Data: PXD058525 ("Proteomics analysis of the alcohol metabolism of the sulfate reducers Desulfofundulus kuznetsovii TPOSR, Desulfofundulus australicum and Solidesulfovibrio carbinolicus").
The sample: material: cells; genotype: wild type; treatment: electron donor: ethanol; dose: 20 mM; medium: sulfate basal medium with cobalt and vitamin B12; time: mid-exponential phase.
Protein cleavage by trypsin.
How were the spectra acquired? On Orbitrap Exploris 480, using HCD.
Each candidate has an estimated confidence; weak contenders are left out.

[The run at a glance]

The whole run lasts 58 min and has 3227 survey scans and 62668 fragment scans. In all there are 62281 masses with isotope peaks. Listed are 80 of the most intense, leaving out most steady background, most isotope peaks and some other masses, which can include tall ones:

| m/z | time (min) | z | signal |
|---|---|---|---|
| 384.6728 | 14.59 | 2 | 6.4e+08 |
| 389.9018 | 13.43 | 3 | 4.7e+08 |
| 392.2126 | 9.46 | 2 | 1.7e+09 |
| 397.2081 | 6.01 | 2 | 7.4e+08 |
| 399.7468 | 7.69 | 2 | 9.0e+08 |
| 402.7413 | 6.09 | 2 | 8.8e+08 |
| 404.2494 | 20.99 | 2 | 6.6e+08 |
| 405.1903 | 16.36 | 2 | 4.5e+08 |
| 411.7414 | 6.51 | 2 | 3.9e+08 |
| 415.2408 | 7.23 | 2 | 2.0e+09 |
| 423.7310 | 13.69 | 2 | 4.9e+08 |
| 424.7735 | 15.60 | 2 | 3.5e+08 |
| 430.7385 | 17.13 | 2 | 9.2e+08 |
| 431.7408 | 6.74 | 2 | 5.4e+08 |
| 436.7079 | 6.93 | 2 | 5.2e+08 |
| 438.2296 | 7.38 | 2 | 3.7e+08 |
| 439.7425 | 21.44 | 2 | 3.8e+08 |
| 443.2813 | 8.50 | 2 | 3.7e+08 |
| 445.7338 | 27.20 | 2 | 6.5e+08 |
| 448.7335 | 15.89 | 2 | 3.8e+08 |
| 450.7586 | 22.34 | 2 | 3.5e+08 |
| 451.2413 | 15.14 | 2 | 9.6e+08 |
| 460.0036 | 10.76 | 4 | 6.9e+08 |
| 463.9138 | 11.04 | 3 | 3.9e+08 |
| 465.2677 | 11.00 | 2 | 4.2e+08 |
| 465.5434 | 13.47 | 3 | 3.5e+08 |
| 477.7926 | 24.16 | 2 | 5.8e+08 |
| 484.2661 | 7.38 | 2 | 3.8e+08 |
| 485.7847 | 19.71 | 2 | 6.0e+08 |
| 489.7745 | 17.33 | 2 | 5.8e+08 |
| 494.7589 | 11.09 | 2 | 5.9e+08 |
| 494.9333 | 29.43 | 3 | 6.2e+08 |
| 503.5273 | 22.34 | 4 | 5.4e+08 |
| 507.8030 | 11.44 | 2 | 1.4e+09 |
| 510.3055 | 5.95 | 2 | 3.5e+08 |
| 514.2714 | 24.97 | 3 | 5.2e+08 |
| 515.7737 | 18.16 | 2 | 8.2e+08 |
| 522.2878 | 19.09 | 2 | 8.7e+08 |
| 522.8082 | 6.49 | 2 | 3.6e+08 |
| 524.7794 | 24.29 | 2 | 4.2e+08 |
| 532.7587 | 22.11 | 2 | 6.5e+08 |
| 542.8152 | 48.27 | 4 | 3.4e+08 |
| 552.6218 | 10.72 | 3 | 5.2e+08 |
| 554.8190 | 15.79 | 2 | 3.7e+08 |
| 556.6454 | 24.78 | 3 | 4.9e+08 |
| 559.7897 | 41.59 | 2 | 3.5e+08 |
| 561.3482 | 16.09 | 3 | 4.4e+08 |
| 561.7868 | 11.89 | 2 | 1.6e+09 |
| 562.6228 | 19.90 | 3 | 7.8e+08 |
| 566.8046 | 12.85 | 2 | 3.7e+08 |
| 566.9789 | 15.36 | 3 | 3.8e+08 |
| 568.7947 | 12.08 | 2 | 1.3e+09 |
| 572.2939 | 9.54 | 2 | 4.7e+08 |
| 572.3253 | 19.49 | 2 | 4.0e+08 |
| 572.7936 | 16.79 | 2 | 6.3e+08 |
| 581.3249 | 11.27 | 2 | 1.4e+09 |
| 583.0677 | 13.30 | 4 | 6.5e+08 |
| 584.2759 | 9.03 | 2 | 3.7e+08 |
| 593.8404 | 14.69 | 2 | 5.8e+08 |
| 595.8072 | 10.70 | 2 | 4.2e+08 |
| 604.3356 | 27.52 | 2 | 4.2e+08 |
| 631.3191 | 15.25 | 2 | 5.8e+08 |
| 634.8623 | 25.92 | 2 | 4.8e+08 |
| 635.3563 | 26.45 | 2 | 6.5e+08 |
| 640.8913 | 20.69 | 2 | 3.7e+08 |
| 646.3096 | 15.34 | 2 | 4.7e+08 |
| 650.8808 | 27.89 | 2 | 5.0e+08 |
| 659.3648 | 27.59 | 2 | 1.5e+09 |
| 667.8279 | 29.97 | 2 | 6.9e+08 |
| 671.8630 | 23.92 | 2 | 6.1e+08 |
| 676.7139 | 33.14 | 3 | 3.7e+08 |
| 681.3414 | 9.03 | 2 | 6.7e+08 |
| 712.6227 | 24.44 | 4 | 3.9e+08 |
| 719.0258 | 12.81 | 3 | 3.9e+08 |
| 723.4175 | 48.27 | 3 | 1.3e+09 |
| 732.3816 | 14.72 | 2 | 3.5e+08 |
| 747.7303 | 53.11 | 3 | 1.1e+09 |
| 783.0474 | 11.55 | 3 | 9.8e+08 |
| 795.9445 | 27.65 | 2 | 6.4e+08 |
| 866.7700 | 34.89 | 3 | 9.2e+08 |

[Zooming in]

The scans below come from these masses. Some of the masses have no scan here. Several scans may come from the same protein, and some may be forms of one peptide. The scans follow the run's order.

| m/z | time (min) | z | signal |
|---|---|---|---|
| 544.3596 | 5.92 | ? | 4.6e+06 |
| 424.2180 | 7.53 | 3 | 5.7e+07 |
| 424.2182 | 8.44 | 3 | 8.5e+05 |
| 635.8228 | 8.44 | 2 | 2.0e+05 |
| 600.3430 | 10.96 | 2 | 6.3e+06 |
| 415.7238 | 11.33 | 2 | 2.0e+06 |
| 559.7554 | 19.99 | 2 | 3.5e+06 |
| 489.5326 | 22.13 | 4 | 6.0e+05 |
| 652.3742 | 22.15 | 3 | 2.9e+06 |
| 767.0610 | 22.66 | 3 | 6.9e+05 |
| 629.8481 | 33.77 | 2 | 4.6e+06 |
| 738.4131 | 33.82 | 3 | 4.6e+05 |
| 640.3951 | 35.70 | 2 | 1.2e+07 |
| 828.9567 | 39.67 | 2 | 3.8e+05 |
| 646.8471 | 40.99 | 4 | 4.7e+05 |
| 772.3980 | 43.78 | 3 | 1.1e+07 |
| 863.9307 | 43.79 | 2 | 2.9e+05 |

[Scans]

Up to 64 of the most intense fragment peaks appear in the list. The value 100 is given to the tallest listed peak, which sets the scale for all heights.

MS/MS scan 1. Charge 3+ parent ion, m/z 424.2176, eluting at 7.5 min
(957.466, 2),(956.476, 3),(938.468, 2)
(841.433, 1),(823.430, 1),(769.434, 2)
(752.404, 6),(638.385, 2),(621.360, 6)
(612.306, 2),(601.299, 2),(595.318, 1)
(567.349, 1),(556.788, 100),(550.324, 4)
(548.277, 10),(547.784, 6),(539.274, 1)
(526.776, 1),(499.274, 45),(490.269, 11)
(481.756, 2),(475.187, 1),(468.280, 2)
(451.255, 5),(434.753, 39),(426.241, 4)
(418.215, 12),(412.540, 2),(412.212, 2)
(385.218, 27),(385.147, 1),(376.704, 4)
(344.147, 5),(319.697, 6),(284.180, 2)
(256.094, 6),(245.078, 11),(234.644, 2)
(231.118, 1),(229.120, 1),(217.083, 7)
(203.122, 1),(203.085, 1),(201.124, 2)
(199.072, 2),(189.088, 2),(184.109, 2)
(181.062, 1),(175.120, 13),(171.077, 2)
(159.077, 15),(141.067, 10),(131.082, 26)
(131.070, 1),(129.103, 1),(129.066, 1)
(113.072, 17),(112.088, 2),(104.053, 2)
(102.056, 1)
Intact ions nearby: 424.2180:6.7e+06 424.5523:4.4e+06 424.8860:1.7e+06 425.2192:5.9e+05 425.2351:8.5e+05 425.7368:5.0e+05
Peptide call: GTDEVMAVHRR
Estimated confidence: 99%
From: Phosphoenolpyruvate synthase (C3Y92_12885, A0A4P6HLI7, Solidesulfovibrio carbinolicus)
Assignments:
mz,ion
175.120,y(1)+
468.280,y(3)+
234.644,y(3)++
567.349,y(4)+
284.180,y(4)++
638.385,y(5)+
319.697,y(5)++
769.434,y(6)+
385.218,y(6)++
434.753,y(7)++
499.274,y(8)++
556.788,y(9)++
159.077,b(2)+
451.255,y(3)-NH3+
550.324,y(4)-NH3+
621.360,y(5)-NH3+
752.404,y(6)-NH3+
376.704,y(6)-NH3++
426.241,y(7)-NH3++
490.269,y(8)-H2O++
547.784,y(9)-H2O++
548.277,y(9)-NH3++
141.067,b(2)-H2O+
256.094,b(3)-H2O+
131.082,a(2)+
418.215,precursor-H2O+++
189.088,int TD-CO
199.072,int TD-H2O
201.124,int EV-CO
203.085,int MA
203.122,int VM-CO
217.083,int TD
229.120,int EV
231.118,int VM
245.078,int DE
344.147,int DEV
475.187,int DEVM
102.056,imm E
104.053,imm M
112.088,imm R-NH3

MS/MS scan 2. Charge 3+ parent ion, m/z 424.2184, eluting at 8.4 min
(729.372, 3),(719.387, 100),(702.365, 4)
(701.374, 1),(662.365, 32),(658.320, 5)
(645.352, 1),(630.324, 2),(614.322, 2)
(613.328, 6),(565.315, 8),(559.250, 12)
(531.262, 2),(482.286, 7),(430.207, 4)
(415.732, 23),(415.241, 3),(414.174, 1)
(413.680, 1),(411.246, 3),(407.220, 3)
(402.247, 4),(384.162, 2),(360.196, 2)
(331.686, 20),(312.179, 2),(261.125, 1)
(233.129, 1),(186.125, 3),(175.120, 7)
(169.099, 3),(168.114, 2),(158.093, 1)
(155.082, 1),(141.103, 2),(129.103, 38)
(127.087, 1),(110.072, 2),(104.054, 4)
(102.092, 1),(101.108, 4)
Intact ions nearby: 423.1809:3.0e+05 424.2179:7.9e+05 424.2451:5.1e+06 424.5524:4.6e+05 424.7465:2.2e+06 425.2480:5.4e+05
Peptide call: RGTDEVMAVHR
Estimated confidence: 99%
From: Phosphoenolpyruvate synthase (C3Y92_12885, A0A4P6HLI7, Solidesulfovibrio carbinolicus)
Assignments:
mz,ion
175.120,y(1)+
312.179,y(2)+
411.246,y(3)+
482.286,y(4)+
613.328,y(5)+
158.093,b(3)++
430.207,b(4)+
559.250,b(5)+
658.320,b(6)+
630.324,a(6)+
104.054,imm M
110.072,imm H

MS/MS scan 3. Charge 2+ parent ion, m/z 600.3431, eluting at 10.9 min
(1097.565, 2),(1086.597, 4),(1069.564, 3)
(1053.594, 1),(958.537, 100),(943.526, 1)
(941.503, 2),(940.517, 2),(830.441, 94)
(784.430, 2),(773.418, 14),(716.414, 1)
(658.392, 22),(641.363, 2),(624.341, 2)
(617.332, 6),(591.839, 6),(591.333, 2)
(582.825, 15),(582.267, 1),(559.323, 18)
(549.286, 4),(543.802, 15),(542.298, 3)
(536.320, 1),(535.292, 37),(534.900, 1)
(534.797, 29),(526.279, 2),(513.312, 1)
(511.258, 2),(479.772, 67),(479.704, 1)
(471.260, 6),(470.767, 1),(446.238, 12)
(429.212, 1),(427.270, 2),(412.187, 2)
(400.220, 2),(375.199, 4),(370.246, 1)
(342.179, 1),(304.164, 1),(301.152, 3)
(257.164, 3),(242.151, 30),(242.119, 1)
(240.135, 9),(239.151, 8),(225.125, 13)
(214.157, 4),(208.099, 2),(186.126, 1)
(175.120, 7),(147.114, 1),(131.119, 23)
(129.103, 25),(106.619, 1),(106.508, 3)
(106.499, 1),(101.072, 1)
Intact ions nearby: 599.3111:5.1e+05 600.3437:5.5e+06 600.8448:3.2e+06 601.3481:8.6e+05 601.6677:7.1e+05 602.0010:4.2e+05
Peptide call: IQKGDVLAAER
Estimated confidence: 99%
From: Phosphoenolpyruvate synthase (C3Y92_12885, A0A4P6HLI7, Solidesulfovibrio carbinolicus)
Assignments:
mz,ion
175.120,y(1)+
304.164,y(2)+
375.199,y(3)+
446.238,y(4)+
559.323,y(5)+
658.392,y(6)+
773.418,y(7)+
830.441,y(8)+
958.537,y(9)+
479.772,y(9)++
1086.597,y(10)+
543.802,y(10)++
242.151,b(2)+
370.246,b(3)+
427.270,b(4)+
542.298,b(5)+
641.363,b(6)+
429.212,y(4)-NH3+
941.503,y(9)-NH3+
470.767,y(9)-H2O++
471.260,y(9)-NH3++
1069.564,y(10)-NH3+
534.797,y(10)-H2O++
535.292,y(10)-NH3++
225.125,b(2)-NH3+
624.341,b(6)-NH3+
214.157,a(2)+
591.333,precursor-H2O++
186.126,int KG
257.164,int QK
301.152,int KGD
400.220,int KGDV
101.072,imm Q

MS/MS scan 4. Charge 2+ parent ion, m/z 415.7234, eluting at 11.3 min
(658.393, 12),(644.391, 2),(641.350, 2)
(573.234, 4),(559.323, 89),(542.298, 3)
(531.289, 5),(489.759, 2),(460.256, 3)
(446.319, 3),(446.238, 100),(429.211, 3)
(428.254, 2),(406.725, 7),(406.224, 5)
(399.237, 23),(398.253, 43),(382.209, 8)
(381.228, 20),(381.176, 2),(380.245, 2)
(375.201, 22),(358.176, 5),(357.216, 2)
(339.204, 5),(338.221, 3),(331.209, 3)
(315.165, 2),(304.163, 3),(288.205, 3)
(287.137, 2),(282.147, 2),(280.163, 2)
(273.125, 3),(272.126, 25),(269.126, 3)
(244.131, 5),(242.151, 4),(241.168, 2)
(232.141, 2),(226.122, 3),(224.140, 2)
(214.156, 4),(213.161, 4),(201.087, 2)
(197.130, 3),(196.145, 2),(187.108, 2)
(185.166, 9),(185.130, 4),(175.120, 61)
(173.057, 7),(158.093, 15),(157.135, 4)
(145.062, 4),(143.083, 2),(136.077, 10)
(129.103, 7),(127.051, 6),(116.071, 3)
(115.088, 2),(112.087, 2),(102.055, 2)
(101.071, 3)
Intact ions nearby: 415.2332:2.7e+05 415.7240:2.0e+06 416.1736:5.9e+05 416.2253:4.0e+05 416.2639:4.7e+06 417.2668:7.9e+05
Compared with scan 3, this peptide measures about 369.24 Da lighter. Recurring here: that scan's y(1)+, y(2)+, y(3)+, y(4)+, y(5)+ and y(6)+. Shifted by that mass: that scan's b(5)+ to 173.057 (b(2)+ here), b(6)+ to 272.126 (b(3)+ here).
Peptide call: GDVLAAER
Estimated confidence: 98%
From: Phosphoenolpyruvate synthase (C3Y92_12885, A0A4P6HLI7, Solidesulfovibrio carbinolicus)
Assignments:
mz,ion
175.120,y(1)+
304.163,y(2)+
375.201,y(3)+
446.238,y(4)+
559.323,y(5)+
280.163,y(5)++
658.393,y(6)+
173.057,b(2)+
272.126,b(3)+
158.093,y(1)-NH3+
287.137,y(2)-NH3+
358.176,y(3)-NH3+
429.211,y(4)-NH3+
542.298,y(5)-NH3+
145.062,a(2)+
244.131,a(3)+
115.088,int AA-CO
143.083,int AA
157.135,int LA-CO
185.130,int LA
185.166,int VL-CO
201.087,int AE
213.161,int VL
102.055,imm E
112.087,imm R-NH3

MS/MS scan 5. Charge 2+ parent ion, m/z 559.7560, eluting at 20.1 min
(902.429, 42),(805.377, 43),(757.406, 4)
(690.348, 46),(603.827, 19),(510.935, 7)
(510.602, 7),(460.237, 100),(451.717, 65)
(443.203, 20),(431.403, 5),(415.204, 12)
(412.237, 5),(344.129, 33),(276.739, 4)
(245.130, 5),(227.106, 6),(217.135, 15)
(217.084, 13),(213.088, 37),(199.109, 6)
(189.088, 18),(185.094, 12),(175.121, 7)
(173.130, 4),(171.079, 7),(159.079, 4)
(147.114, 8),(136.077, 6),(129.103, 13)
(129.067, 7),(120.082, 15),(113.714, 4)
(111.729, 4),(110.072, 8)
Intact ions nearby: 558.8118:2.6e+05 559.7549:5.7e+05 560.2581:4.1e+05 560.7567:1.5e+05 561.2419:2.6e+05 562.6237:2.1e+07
Peptide call: TDPDMVPGMR
Estimated confidence: 99%
From: Phosphoenolpyruvate synthase (C3Y92_12885, A0A4P6HLI7, Solidesulfovibrio carbinolicus)
Assignments:
mz,ion
175.121,y(1)+
460.237,y(4)+
690.348,y(6)+
805.377,y(7)+
902.429,y(8)+
451.717,y(8)++
217.084,b(2)+
189.088,a(2)+
185.094,int DP-CO
213.088,int DP
344.129,int PDM

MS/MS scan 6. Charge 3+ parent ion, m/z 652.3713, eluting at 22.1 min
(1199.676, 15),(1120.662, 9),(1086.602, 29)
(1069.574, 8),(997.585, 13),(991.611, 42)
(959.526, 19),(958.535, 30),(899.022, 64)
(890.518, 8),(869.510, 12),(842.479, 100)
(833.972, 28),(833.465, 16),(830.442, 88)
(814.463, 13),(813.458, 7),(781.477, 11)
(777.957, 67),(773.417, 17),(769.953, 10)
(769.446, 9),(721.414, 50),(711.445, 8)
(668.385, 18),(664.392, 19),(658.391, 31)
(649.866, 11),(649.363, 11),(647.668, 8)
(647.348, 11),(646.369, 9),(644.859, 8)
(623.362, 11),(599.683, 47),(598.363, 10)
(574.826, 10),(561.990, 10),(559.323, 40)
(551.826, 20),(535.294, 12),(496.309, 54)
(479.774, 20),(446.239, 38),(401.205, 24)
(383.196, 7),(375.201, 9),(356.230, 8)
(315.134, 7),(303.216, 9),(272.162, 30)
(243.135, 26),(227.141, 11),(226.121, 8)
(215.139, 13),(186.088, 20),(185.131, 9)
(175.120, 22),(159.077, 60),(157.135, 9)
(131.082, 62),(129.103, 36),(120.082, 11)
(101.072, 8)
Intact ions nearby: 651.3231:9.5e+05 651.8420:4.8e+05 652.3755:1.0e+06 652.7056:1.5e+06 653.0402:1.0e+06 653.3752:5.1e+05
Compared with scan 3, the neutral mass is about 755.42 Da heavier. The peaks in common include scan 3's y(4)+, y(5)+, y(6)+, y(7)+, y(8)+, y(9)+, y(9)++ and y(10)+.
Peptide call: SALELNKIQKGDVLAAER
Estimated confidence: 99%
From: Phosphoenolpyruvate synthase (C3Y92_12885, A0A4P6HLI7, Solidesulfovibrio carbinolicus)
Assignments:
mz,ion
175.120,y(1)+
375.201,y(3)+
446.239,y(4)+
559.323,y(5)+
658.391,y(6)+
773.417,y(7)+
830.442,y(8)+
958.535,y(9)+
479.774,y(9)++
1086.602,y(10)+
1199.676,y(11)+
664.392,y(12)++
721.414,y(13)++
777.957,y(14)++
842.479,y(15)++
561.990,y(15)+++
899.022,y(16)++
599.683,y(16)+++
623.362,y(17)+++
159.077,b(2)+
272.162,b(3)+
401.205,b(4)+
869.510,b(8)+
649.363,b(12)++
1069.574,y(10)-NH3+
535.294,y(10)-NH3++
769.446,y(14)-NH3++
833.465,y(15)-H2O++
833.972,y(15)-NH3++
383.196,b(4)-H2O+
131.082,a(2)+
646.369,precursor-H2O+++
157.135,int AL-CO
185.131,int AL
215.139,int LE-CO
243.135,int LE
356.230,int LNK
101.072,imm Q
649.866,b(12)++ isotope
769.953,y(14)-NH3++ isotope

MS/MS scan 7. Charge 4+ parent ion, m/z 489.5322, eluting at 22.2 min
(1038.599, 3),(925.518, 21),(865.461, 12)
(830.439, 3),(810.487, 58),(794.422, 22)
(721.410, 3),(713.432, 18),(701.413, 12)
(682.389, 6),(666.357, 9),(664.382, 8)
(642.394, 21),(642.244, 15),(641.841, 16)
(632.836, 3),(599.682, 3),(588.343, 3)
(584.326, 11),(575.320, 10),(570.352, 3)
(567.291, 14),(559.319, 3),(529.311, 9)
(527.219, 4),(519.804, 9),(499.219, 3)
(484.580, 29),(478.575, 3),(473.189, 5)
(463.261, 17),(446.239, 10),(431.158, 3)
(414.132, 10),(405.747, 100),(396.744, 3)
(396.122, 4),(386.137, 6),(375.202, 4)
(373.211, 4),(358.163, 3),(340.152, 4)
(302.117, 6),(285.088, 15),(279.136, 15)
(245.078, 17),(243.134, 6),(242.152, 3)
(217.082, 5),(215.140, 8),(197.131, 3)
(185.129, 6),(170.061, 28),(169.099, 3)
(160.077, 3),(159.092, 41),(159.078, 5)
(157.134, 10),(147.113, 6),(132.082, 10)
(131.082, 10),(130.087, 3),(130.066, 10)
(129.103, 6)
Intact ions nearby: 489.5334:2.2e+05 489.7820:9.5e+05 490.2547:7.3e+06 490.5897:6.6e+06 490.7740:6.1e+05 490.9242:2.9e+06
The same neutral mass as scan 6, at another charge and at about the same time. The peaks in common include that scan's b(2)+, y(3)+, y(4)+, y(5)+, y(8)+, y(12)++, y(13)++ and y(16)+++.
Peptide call: SALELNKIQKGDVLAAER
Estimated confidence: 90%
From: Phosphoenolpyruvate synthase (C3Y92_12885, A0A4P6HLI7, Solidesulfovibrio carbinolicus)
Assignments:
mz,ion
375.202,y(3)+
446.239,y(4)+
559.319,y(5)+
830.439,y(8)+
664.382,y(12)++
721.410,y(13)++
599.682,y(16)+++
159.078,b(2)+
925.518,y(17)-H2O++
131.082,a(2)+
Likely also present: WDEIDPAIRPEK/3 at m/z 490.25, with y(1)+ 147.113, b(2)+ 302.117, y(3)+ 373.211, b(3)+ 431.158, y(4)+ 529.311, y(5)+ 642.394, y(6)+ 713.432, y(7)+ 810.487, y(9)+ 1038.599

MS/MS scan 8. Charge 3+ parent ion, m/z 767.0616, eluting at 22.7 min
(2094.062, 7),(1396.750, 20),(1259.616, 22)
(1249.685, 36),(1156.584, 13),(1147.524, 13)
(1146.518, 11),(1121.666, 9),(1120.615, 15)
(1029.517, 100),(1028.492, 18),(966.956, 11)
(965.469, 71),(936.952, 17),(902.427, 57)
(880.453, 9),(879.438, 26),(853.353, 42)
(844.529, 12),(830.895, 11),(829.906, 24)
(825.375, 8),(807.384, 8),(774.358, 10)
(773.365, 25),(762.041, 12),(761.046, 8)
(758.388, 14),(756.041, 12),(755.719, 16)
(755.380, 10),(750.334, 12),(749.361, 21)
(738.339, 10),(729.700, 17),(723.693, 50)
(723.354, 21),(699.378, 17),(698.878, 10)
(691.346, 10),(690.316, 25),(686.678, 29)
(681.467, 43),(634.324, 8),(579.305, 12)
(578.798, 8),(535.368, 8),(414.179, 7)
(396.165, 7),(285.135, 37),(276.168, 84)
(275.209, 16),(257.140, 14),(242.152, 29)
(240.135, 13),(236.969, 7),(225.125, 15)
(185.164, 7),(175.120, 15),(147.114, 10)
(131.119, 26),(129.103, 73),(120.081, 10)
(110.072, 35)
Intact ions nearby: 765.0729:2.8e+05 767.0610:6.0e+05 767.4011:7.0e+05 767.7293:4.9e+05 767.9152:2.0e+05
Relative to scan 3, the neutral mass is about 1099.49 Da heavier. Shared peaks include that scan's b(2)+ and y(1)+. Shifted by that mass, divided by the ion's charge: that scan's y(9)++ to 1029.517 (y(19)++ here).
Peptide call: IQKGDVLAAERTDPDMVPGMR
Estimated confidence: 90%
From: Phosphoenolpyruvate synthase (C3Y92_12885, A0A4P6HLI7, Solidesulfovibrio carbinolicus)
Assignments:
mz,ion
175.120,y(1)+
902.427,y(8)+
773.365,y(14)++
829.906,y(15)++
879.438,y(16)++
936.952,y(17)++
965.469,y(18)++
1029.517,y(19)++
686.678,y(19)+++
242.152,b(2)+
699.378,b(13)++
225.125,b(2)-NH3+
Likely also present: HFEEFYPPVIKK/2 at m/z 767.41, with y(1)+ 147.114, y(2)+ 275.209, b(2)+ 285.135, b(3)+ 414.179, y(6)+ 681.467, y(7)+ 844.529, b(6)+ 853.353, y(10)+ 1249.685, b(10)+ 1259.616

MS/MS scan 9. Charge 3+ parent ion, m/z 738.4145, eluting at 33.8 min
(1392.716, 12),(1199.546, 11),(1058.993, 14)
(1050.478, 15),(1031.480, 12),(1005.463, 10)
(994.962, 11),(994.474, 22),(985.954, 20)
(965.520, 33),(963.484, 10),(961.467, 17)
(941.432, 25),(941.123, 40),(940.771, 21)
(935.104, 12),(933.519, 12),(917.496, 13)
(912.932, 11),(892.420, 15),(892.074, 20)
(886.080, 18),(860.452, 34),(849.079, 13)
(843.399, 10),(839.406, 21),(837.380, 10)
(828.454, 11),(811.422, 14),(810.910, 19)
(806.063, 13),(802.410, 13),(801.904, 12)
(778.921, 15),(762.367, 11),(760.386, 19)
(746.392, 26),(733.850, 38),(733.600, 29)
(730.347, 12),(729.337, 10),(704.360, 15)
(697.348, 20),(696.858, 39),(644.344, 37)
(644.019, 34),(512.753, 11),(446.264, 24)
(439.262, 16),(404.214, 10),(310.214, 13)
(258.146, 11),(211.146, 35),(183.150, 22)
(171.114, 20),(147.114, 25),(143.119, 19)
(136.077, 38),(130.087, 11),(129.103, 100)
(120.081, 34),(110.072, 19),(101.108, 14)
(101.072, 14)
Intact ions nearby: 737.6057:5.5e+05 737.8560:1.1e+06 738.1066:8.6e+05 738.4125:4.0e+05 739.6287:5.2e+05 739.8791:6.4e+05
Peptide call: GLLPLVEVGGEM[+15.9949]DLSKLPTTK
Estimated confidence: 90%
From: Phosphoenolpyruvate synthase (C3Y92_12885, A0A4P6HLI7, Solidesulfovibrio carbinolicus)
Assignments:
mz,ion
147.114,y(1)+
446.264,y(4)+
1392.716,y(13)+
696.858,y(13)++
746.392,y(14)++
810.910,y(15)++
860.452,y(16)++
965.520,y(18)++
644.019,y(18)+++
171.114,b(2)+
129.103,y(1)-H2O+
130.087,y(1)-NH3+
778.921,y(15)-CH4SO++
801.904,y(15)-H2O++
802.410,y(15)-NH3++
828.454,y(16)-CH4SO++
933.519,y(18)-CH4SO++
143.119,a(2)+
310.214,int PLV
101.108,imm K

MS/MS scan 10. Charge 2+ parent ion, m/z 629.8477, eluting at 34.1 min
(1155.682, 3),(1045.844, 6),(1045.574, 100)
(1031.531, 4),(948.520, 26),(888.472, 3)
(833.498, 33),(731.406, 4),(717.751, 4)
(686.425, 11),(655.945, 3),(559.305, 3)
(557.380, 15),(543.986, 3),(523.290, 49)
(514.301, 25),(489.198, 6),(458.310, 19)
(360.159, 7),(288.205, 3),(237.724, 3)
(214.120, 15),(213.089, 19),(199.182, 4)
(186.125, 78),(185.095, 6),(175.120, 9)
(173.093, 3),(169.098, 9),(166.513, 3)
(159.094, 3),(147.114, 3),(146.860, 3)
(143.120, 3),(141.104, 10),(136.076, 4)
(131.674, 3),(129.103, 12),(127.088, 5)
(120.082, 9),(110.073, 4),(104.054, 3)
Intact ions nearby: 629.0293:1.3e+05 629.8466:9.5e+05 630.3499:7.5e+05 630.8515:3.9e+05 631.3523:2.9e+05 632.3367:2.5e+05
Peptide call: NVPDFEVGLLR
Estimated confidence: 99%
From: Phosphoenolpyruvate synthase (C3Y92_12885, A0A4P6HLI7, Solidesulfovibrio carbinolicus)
Assignments:
mz,ion
175.120,y(1)+
288.205,y(2)+
458.310,y(4)+
557.380,y(5)+
686.425,y(6)+
833.498,y(7)+
948.520,y(8)+
1045.574,y(9)+
523.290,y(9)++
214.120,b(2)+
186.125,a(2)+
185.095,int PD-CO
213.089,int PD
360.159,int PDF
489.198,int PDFE
120.082,imm F

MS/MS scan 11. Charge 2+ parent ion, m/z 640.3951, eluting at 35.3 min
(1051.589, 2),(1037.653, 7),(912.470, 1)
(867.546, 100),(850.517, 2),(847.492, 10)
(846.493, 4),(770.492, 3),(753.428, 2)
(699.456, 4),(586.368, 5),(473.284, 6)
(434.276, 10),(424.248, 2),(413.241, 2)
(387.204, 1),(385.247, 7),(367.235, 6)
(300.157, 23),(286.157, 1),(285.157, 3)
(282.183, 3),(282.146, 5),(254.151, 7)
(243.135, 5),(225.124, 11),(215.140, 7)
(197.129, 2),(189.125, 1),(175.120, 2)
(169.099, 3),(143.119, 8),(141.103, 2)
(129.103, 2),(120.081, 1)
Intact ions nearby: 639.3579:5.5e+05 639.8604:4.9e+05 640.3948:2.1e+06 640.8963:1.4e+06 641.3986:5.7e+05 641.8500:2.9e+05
Peptide call: ELGIPAIIGIQR
Estimated confidence: 99%
From: Phosphoenolpyruvate synthase (C3Y92_12885, A0A4P6HLI7, Solidesulfovibrio carbinolicus)
Assignments:
mz,ion
175.120,y(1)+
473.284,y(4)+
586.368,y(5)+
699.456,y(6)+
770.492,y(7)+
867.546,y(8)+
434.276,y(8)++
1037.653,y(10)+
243.135,b(2)+
300.157,b(3)+
413.241,b(4)+
850.517,y(8)-NH3+
225.124,b(2)-H2O+
282.146,b(3)-H2O+
215.140,a(2)+
385.247,a(4)+
141.103,int PA-CO
169.099,int PA
282.183,int IPA

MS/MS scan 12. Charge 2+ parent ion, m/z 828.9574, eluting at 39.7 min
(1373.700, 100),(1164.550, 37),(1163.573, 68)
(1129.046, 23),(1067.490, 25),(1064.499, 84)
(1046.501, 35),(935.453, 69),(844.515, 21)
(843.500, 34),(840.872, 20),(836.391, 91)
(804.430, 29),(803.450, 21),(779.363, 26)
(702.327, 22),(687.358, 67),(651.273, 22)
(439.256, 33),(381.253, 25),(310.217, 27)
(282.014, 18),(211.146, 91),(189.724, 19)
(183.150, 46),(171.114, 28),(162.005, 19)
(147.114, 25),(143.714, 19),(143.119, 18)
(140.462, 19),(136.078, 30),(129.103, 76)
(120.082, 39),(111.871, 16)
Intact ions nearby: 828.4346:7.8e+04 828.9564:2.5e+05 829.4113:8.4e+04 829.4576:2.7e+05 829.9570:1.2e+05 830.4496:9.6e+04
Compared with scan 9, this peptide measures about 556.32 Da lighter. Shared peaks include scan 9's b(2)+ and y(1)+. Moved by the same mass, divided by the ion's charge: that scan's y(13)+ to 836.391 (y(8)+ here), y(18)++ to 687.358 (y(13)++ here).
Peptide call: GLLPLVEVGGEMDLSK
Estimated confidence: 99%
From: Phosphoenolpyruvate synthase (C3Y92_12885, A0A4P6HLI7, Solidesulfovibrio carbinolicus)
Assignments:
mz,ion
147.114,y(1)+
779.363,y(7)+
836.391,y(8)+
935.453,y(9)+
1064.499,y(10)+
1163.573,y(11)+
1373.700,y(13)+
687.358,y(13)++
171.114,b(2)+
381.253,b(4)+
129.103,y(1)-H2O+
1046.501,y(10)-H2O+
143.119,a(2)+
183.150,int LP-CO
211.146,int LP
310.217,int PLV
439.256,int PLVE

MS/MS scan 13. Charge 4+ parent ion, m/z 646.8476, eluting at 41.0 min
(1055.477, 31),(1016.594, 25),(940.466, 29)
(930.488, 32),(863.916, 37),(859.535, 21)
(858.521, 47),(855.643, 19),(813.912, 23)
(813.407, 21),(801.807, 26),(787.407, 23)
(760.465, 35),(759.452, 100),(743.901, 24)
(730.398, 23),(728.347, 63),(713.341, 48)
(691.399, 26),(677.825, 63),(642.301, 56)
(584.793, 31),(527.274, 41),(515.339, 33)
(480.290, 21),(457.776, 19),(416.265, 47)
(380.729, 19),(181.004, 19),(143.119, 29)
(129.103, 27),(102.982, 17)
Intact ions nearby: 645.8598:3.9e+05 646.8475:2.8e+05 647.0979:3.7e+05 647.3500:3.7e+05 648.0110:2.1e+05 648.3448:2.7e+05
Peptide call: LRGYVGLVTGLTADLDNLADHSGAR
Estimated confidence: 99%
From: Phosphoenolpyruvate synthase (C3Y92_12885, A0A4P6HLI7, Solidesulfovibrio carbinolicus)
Assignments:
mz,ion
527.274,y(5)+
642.301,y(6)+
713.341,y(7)+
940.466,y(9)+
1055.477,y(10)+
584.793,y(11)++
677.825,y(13)++
728.347,y(14)++
813.407,y(16)++
863.916,y(17)++
759.452,b(7)+
858.521,b(8)+
480.290,b(9)++
1016.594,b(10)+
813.912,y(16)++ isotope

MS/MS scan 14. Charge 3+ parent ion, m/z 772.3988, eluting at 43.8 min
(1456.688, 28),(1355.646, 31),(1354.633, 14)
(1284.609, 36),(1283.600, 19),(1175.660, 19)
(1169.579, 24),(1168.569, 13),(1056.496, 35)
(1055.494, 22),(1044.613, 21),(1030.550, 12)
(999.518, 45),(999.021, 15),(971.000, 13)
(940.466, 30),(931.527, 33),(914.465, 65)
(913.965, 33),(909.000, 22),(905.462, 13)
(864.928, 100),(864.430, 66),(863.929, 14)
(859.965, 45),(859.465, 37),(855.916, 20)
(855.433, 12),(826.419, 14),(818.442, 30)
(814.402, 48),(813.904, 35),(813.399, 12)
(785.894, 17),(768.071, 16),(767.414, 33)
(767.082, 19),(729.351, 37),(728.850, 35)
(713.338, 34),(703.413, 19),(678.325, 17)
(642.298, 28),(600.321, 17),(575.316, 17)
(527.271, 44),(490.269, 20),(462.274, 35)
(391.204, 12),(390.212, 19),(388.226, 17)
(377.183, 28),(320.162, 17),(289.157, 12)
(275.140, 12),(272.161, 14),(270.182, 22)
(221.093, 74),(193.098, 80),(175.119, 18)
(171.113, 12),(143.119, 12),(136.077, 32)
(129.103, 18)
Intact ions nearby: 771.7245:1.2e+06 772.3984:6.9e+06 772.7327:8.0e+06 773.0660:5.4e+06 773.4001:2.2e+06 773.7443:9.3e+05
Against scan 13, this peptide measures about 269.19 Da lighter. Shared peaks include that scan's y(5)+, y(6)+, y(7)+, y(9)+, y(10)+, y(16)++ and y(17)++. Shifted by that mass: that scan's b(7)+ to 490.269 (b(5)+ here).
Peptide call: GYVGLVTGLTADLDNLADHSGAR
Estimated confidence: 99%
From: Phosphoenolpyruvate synthase (C3Y92_12885, A0A4P6HLI7, Solidesulfovibrio carbinolicus)
Assignments:
mz,ion
175.119,y(1)+
390.212,y(4)+
527.271,y(5)+
642.298,y(6)+
713.338,y(7)+
826.419,y(8)+
940.466,y(9)+
1055.494,y(10)+
1168.569,y(11)+
1283.600,y(12)+
1354.633,y(13)+
813.399,y(16)++
863.929,y(17)++
221.093,b(2)+
320.162,b(3)+
377.183,b(4)+
490.269,b(5)+
193.098,a(2)+
462.274,a(5)+
270.182,int VGL
272.161,int TGL
136.077,imm Y
Likely also present: WADKVGGDISIMLLDKASLER/3 at m/z 773.08, with y(5)+ 575.316, b(5)+ 600.321, y(6)+ 703.413, y(7)+ 818.442, y(8)+ 931.527, y(9)+ 1044.613

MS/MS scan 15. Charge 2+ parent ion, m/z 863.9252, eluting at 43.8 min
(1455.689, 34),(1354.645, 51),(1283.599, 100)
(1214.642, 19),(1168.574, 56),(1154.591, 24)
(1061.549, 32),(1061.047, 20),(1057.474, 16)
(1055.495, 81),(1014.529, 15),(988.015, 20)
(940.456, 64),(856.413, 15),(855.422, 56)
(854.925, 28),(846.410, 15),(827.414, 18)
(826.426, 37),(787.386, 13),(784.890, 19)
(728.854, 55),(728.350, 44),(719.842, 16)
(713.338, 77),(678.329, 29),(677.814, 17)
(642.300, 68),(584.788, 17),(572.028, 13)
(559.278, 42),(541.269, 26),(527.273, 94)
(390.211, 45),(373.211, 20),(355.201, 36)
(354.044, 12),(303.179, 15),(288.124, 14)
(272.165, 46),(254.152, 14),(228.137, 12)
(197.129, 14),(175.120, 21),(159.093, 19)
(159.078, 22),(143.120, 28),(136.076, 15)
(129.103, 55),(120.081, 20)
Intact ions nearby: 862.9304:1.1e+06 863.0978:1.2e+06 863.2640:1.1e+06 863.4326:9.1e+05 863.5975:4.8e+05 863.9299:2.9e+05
Compared with scan 14, this peptide measures about 588.34 Da lighter. The two peak together, so the shorter may have broken off the longer in the ion source. Shared peaks include scan 14's y(6)+, y(7)+, y(8)+, y(9)+, y(10)+, y(11)+, y(12)+ and y(13)+.
Peptide call: TGLTADLDNLADHSGAR
Estimated confidence: 99%
From: Phosphoenolpyruvate synthase (C3Y92_12885, A0A4P6HLI7, Solidesulfovibrio carbinolicus)
Assignments:
mz,ion
175.120,y(1)+
303.179,y(3)+
390.211,y(4)+
527.273,y(5)+
642.300,y(6)+
713.338,y(7)+
826.426,y(8)+
940.456,y(9)+
1055.495,y(10)+
1168.574,y(11)+
584.788,y(11)++
1283.599,y(12)+
1354.645,y(13)+
1455.689,y(14)+
728.350,y(14)++
784.890,y(15)++
159.078,b(2)+
272.165,b(3)+
373.211,b(4)+
559.278,b(6)+
787.386,b(8)+
1014.529,b(10)+
719.842,y(14)-NH3++
254.152,b(3)-H2O+
355.201,b(4)-H2O+
541.269,b(6)-H2O+
854.925,precursor-H2O++
855.422,precursor-NH3++
228.137,int NL
728.854,y(14)++ isotope

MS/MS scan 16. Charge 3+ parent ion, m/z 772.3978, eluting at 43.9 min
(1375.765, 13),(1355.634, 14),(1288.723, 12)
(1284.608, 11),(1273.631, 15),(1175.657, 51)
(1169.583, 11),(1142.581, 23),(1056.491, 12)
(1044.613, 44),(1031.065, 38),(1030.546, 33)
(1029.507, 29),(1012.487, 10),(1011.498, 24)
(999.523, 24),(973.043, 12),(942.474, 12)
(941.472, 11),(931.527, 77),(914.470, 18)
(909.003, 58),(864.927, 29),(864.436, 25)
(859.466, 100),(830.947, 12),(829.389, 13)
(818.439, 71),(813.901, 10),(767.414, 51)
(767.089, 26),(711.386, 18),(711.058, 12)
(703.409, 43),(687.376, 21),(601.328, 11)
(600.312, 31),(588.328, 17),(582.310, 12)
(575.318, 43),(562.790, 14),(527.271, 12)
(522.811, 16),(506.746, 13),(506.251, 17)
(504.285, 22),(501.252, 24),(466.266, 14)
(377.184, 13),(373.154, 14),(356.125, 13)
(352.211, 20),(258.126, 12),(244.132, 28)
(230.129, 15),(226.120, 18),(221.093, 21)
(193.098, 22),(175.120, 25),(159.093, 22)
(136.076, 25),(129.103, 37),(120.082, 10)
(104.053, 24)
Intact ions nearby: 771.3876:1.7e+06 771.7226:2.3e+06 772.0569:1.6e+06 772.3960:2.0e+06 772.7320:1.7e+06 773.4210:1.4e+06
Same precursor as scan 14 and at about the same time. The peaks in common include scan 14's b(2)+, b(4)+, y(1)+ and y(5)+.
Peptide call: GYVGLVTGLTADLDNLADHSGAR
Estimated confidence: 60%
Alternative assignments: other [40%]
From: Phosphoenolpyruvate synthase (C3Y92_12885, A0A4P6HLI7, Solidesulfovibrio carbinolicus), if the peptide is right
Assignments:
mz,ion
175.120,y(1)+
527.271,y(5)+
221.093,b(2)+
377.184,b(4)+
193.098,a(2)+
136.076,imm Y
Likely also present: WADKVGGDISIMLLDKASLER/3 at m/z 773.08, with b(3)+ 373.154, y(5)+ 575.318, b(5)+ 600.312, y(6)+ 703.409, y(7)+ 818.439, b(8)+ 829.389, b(9)+ 942.474, b(11)+ 1142.581, b(12)+ 1273.631, y(11)+ 1288.723, y(12)+ 1375.765

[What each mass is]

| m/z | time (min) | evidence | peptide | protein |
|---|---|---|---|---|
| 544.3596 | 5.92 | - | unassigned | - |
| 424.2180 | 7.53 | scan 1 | GTDEVMAVHRR | Phosphoenolpyruvate synthase (A0A4P6HLI7) |
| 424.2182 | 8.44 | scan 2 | RGTDEVMAVHR | Phosphoenolpyruvate synthase (A0A4P6HLI7) |
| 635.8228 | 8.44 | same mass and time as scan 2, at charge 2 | RGTDEVMAVHR | Phosphoenolpyruvate synthase (A0A4P6HLI7) |
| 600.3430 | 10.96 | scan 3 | IQKGDVLAAER | Phosphoenolpyruvate synthase (A0A4P6HLI7) |
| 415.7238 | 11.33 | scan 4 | GDVLAAER | Phosphoenolpyruvate synthase (A0A4P6HLI7) |
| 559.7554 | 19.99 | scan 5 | TDPDMVPGMR | Phosphoenolpyruvate synthase (A0A4P6HLI7) |
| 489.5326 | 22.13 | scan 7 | SALELNKIQKGDVLAAER | Phosphoenolpyruvate synthase (A0A4P6HLI7) |
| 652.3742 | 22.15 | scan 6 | SALELNKIQKGDVLAAER | Phosphoenolpyruvate synthase (A0A4P6HLI7) |
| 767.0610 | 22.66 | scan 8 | IQKGDVLAAERTDPDMVPGMR | Phosphoenolpyruvate synthase (A0A4P6HLI7) |
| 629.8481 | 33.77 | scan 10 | NVPDFEVGLLR | Phosphoenolpyruvate synthase (A0A4P6HLI7) |
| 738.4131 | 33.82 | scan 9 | GLLPLVEVGGEM[+15.9949]DLSKLPTTK | Phosphoenolpyruvate synthase (A0A4P6HLI7) |
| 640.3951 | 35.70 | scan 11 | ELGIPAIIGIQR | Phosphoenolpyruvate synthase (A0A4P6HLI7) |
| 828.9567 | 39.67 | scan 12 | GLLPLVEVGGEMDLSK | Phosphoenolpyruvate synthase (A0A4P6HLI7) |
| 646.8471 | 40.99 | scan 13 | LRGYVGLVTGLTADLDNLADHSGAR | Phosphoenolpyruvate synthase (A0A4P6HLI7) |
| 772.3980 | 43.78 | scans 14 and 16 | GYVGLVTGLTADLDNLADHSGAR | Phosphoenolpyruvate synthase (A0A4P6HLI7) |
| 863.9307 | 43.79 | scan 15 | TGLTADLDNLADHSGAR | Phosphoenolpyruvate synthase (A0A4P6HLI7) |

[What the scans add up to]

- Scans 1, 2, 3, 4, 5, 6, 7, 8, 9, 10, 11, 12, 13, 14 and 15: 14 peptides of Phosphoenolpyruvate synthase (C3Y92_12885, A0A4P6HLI7, Solidesulfovibrio carbinolicus). These scans cover residues 490-517, 539-550, 574-594, 615-625 and 682-717 of its 1195 residues. Scan 16 may belong here too.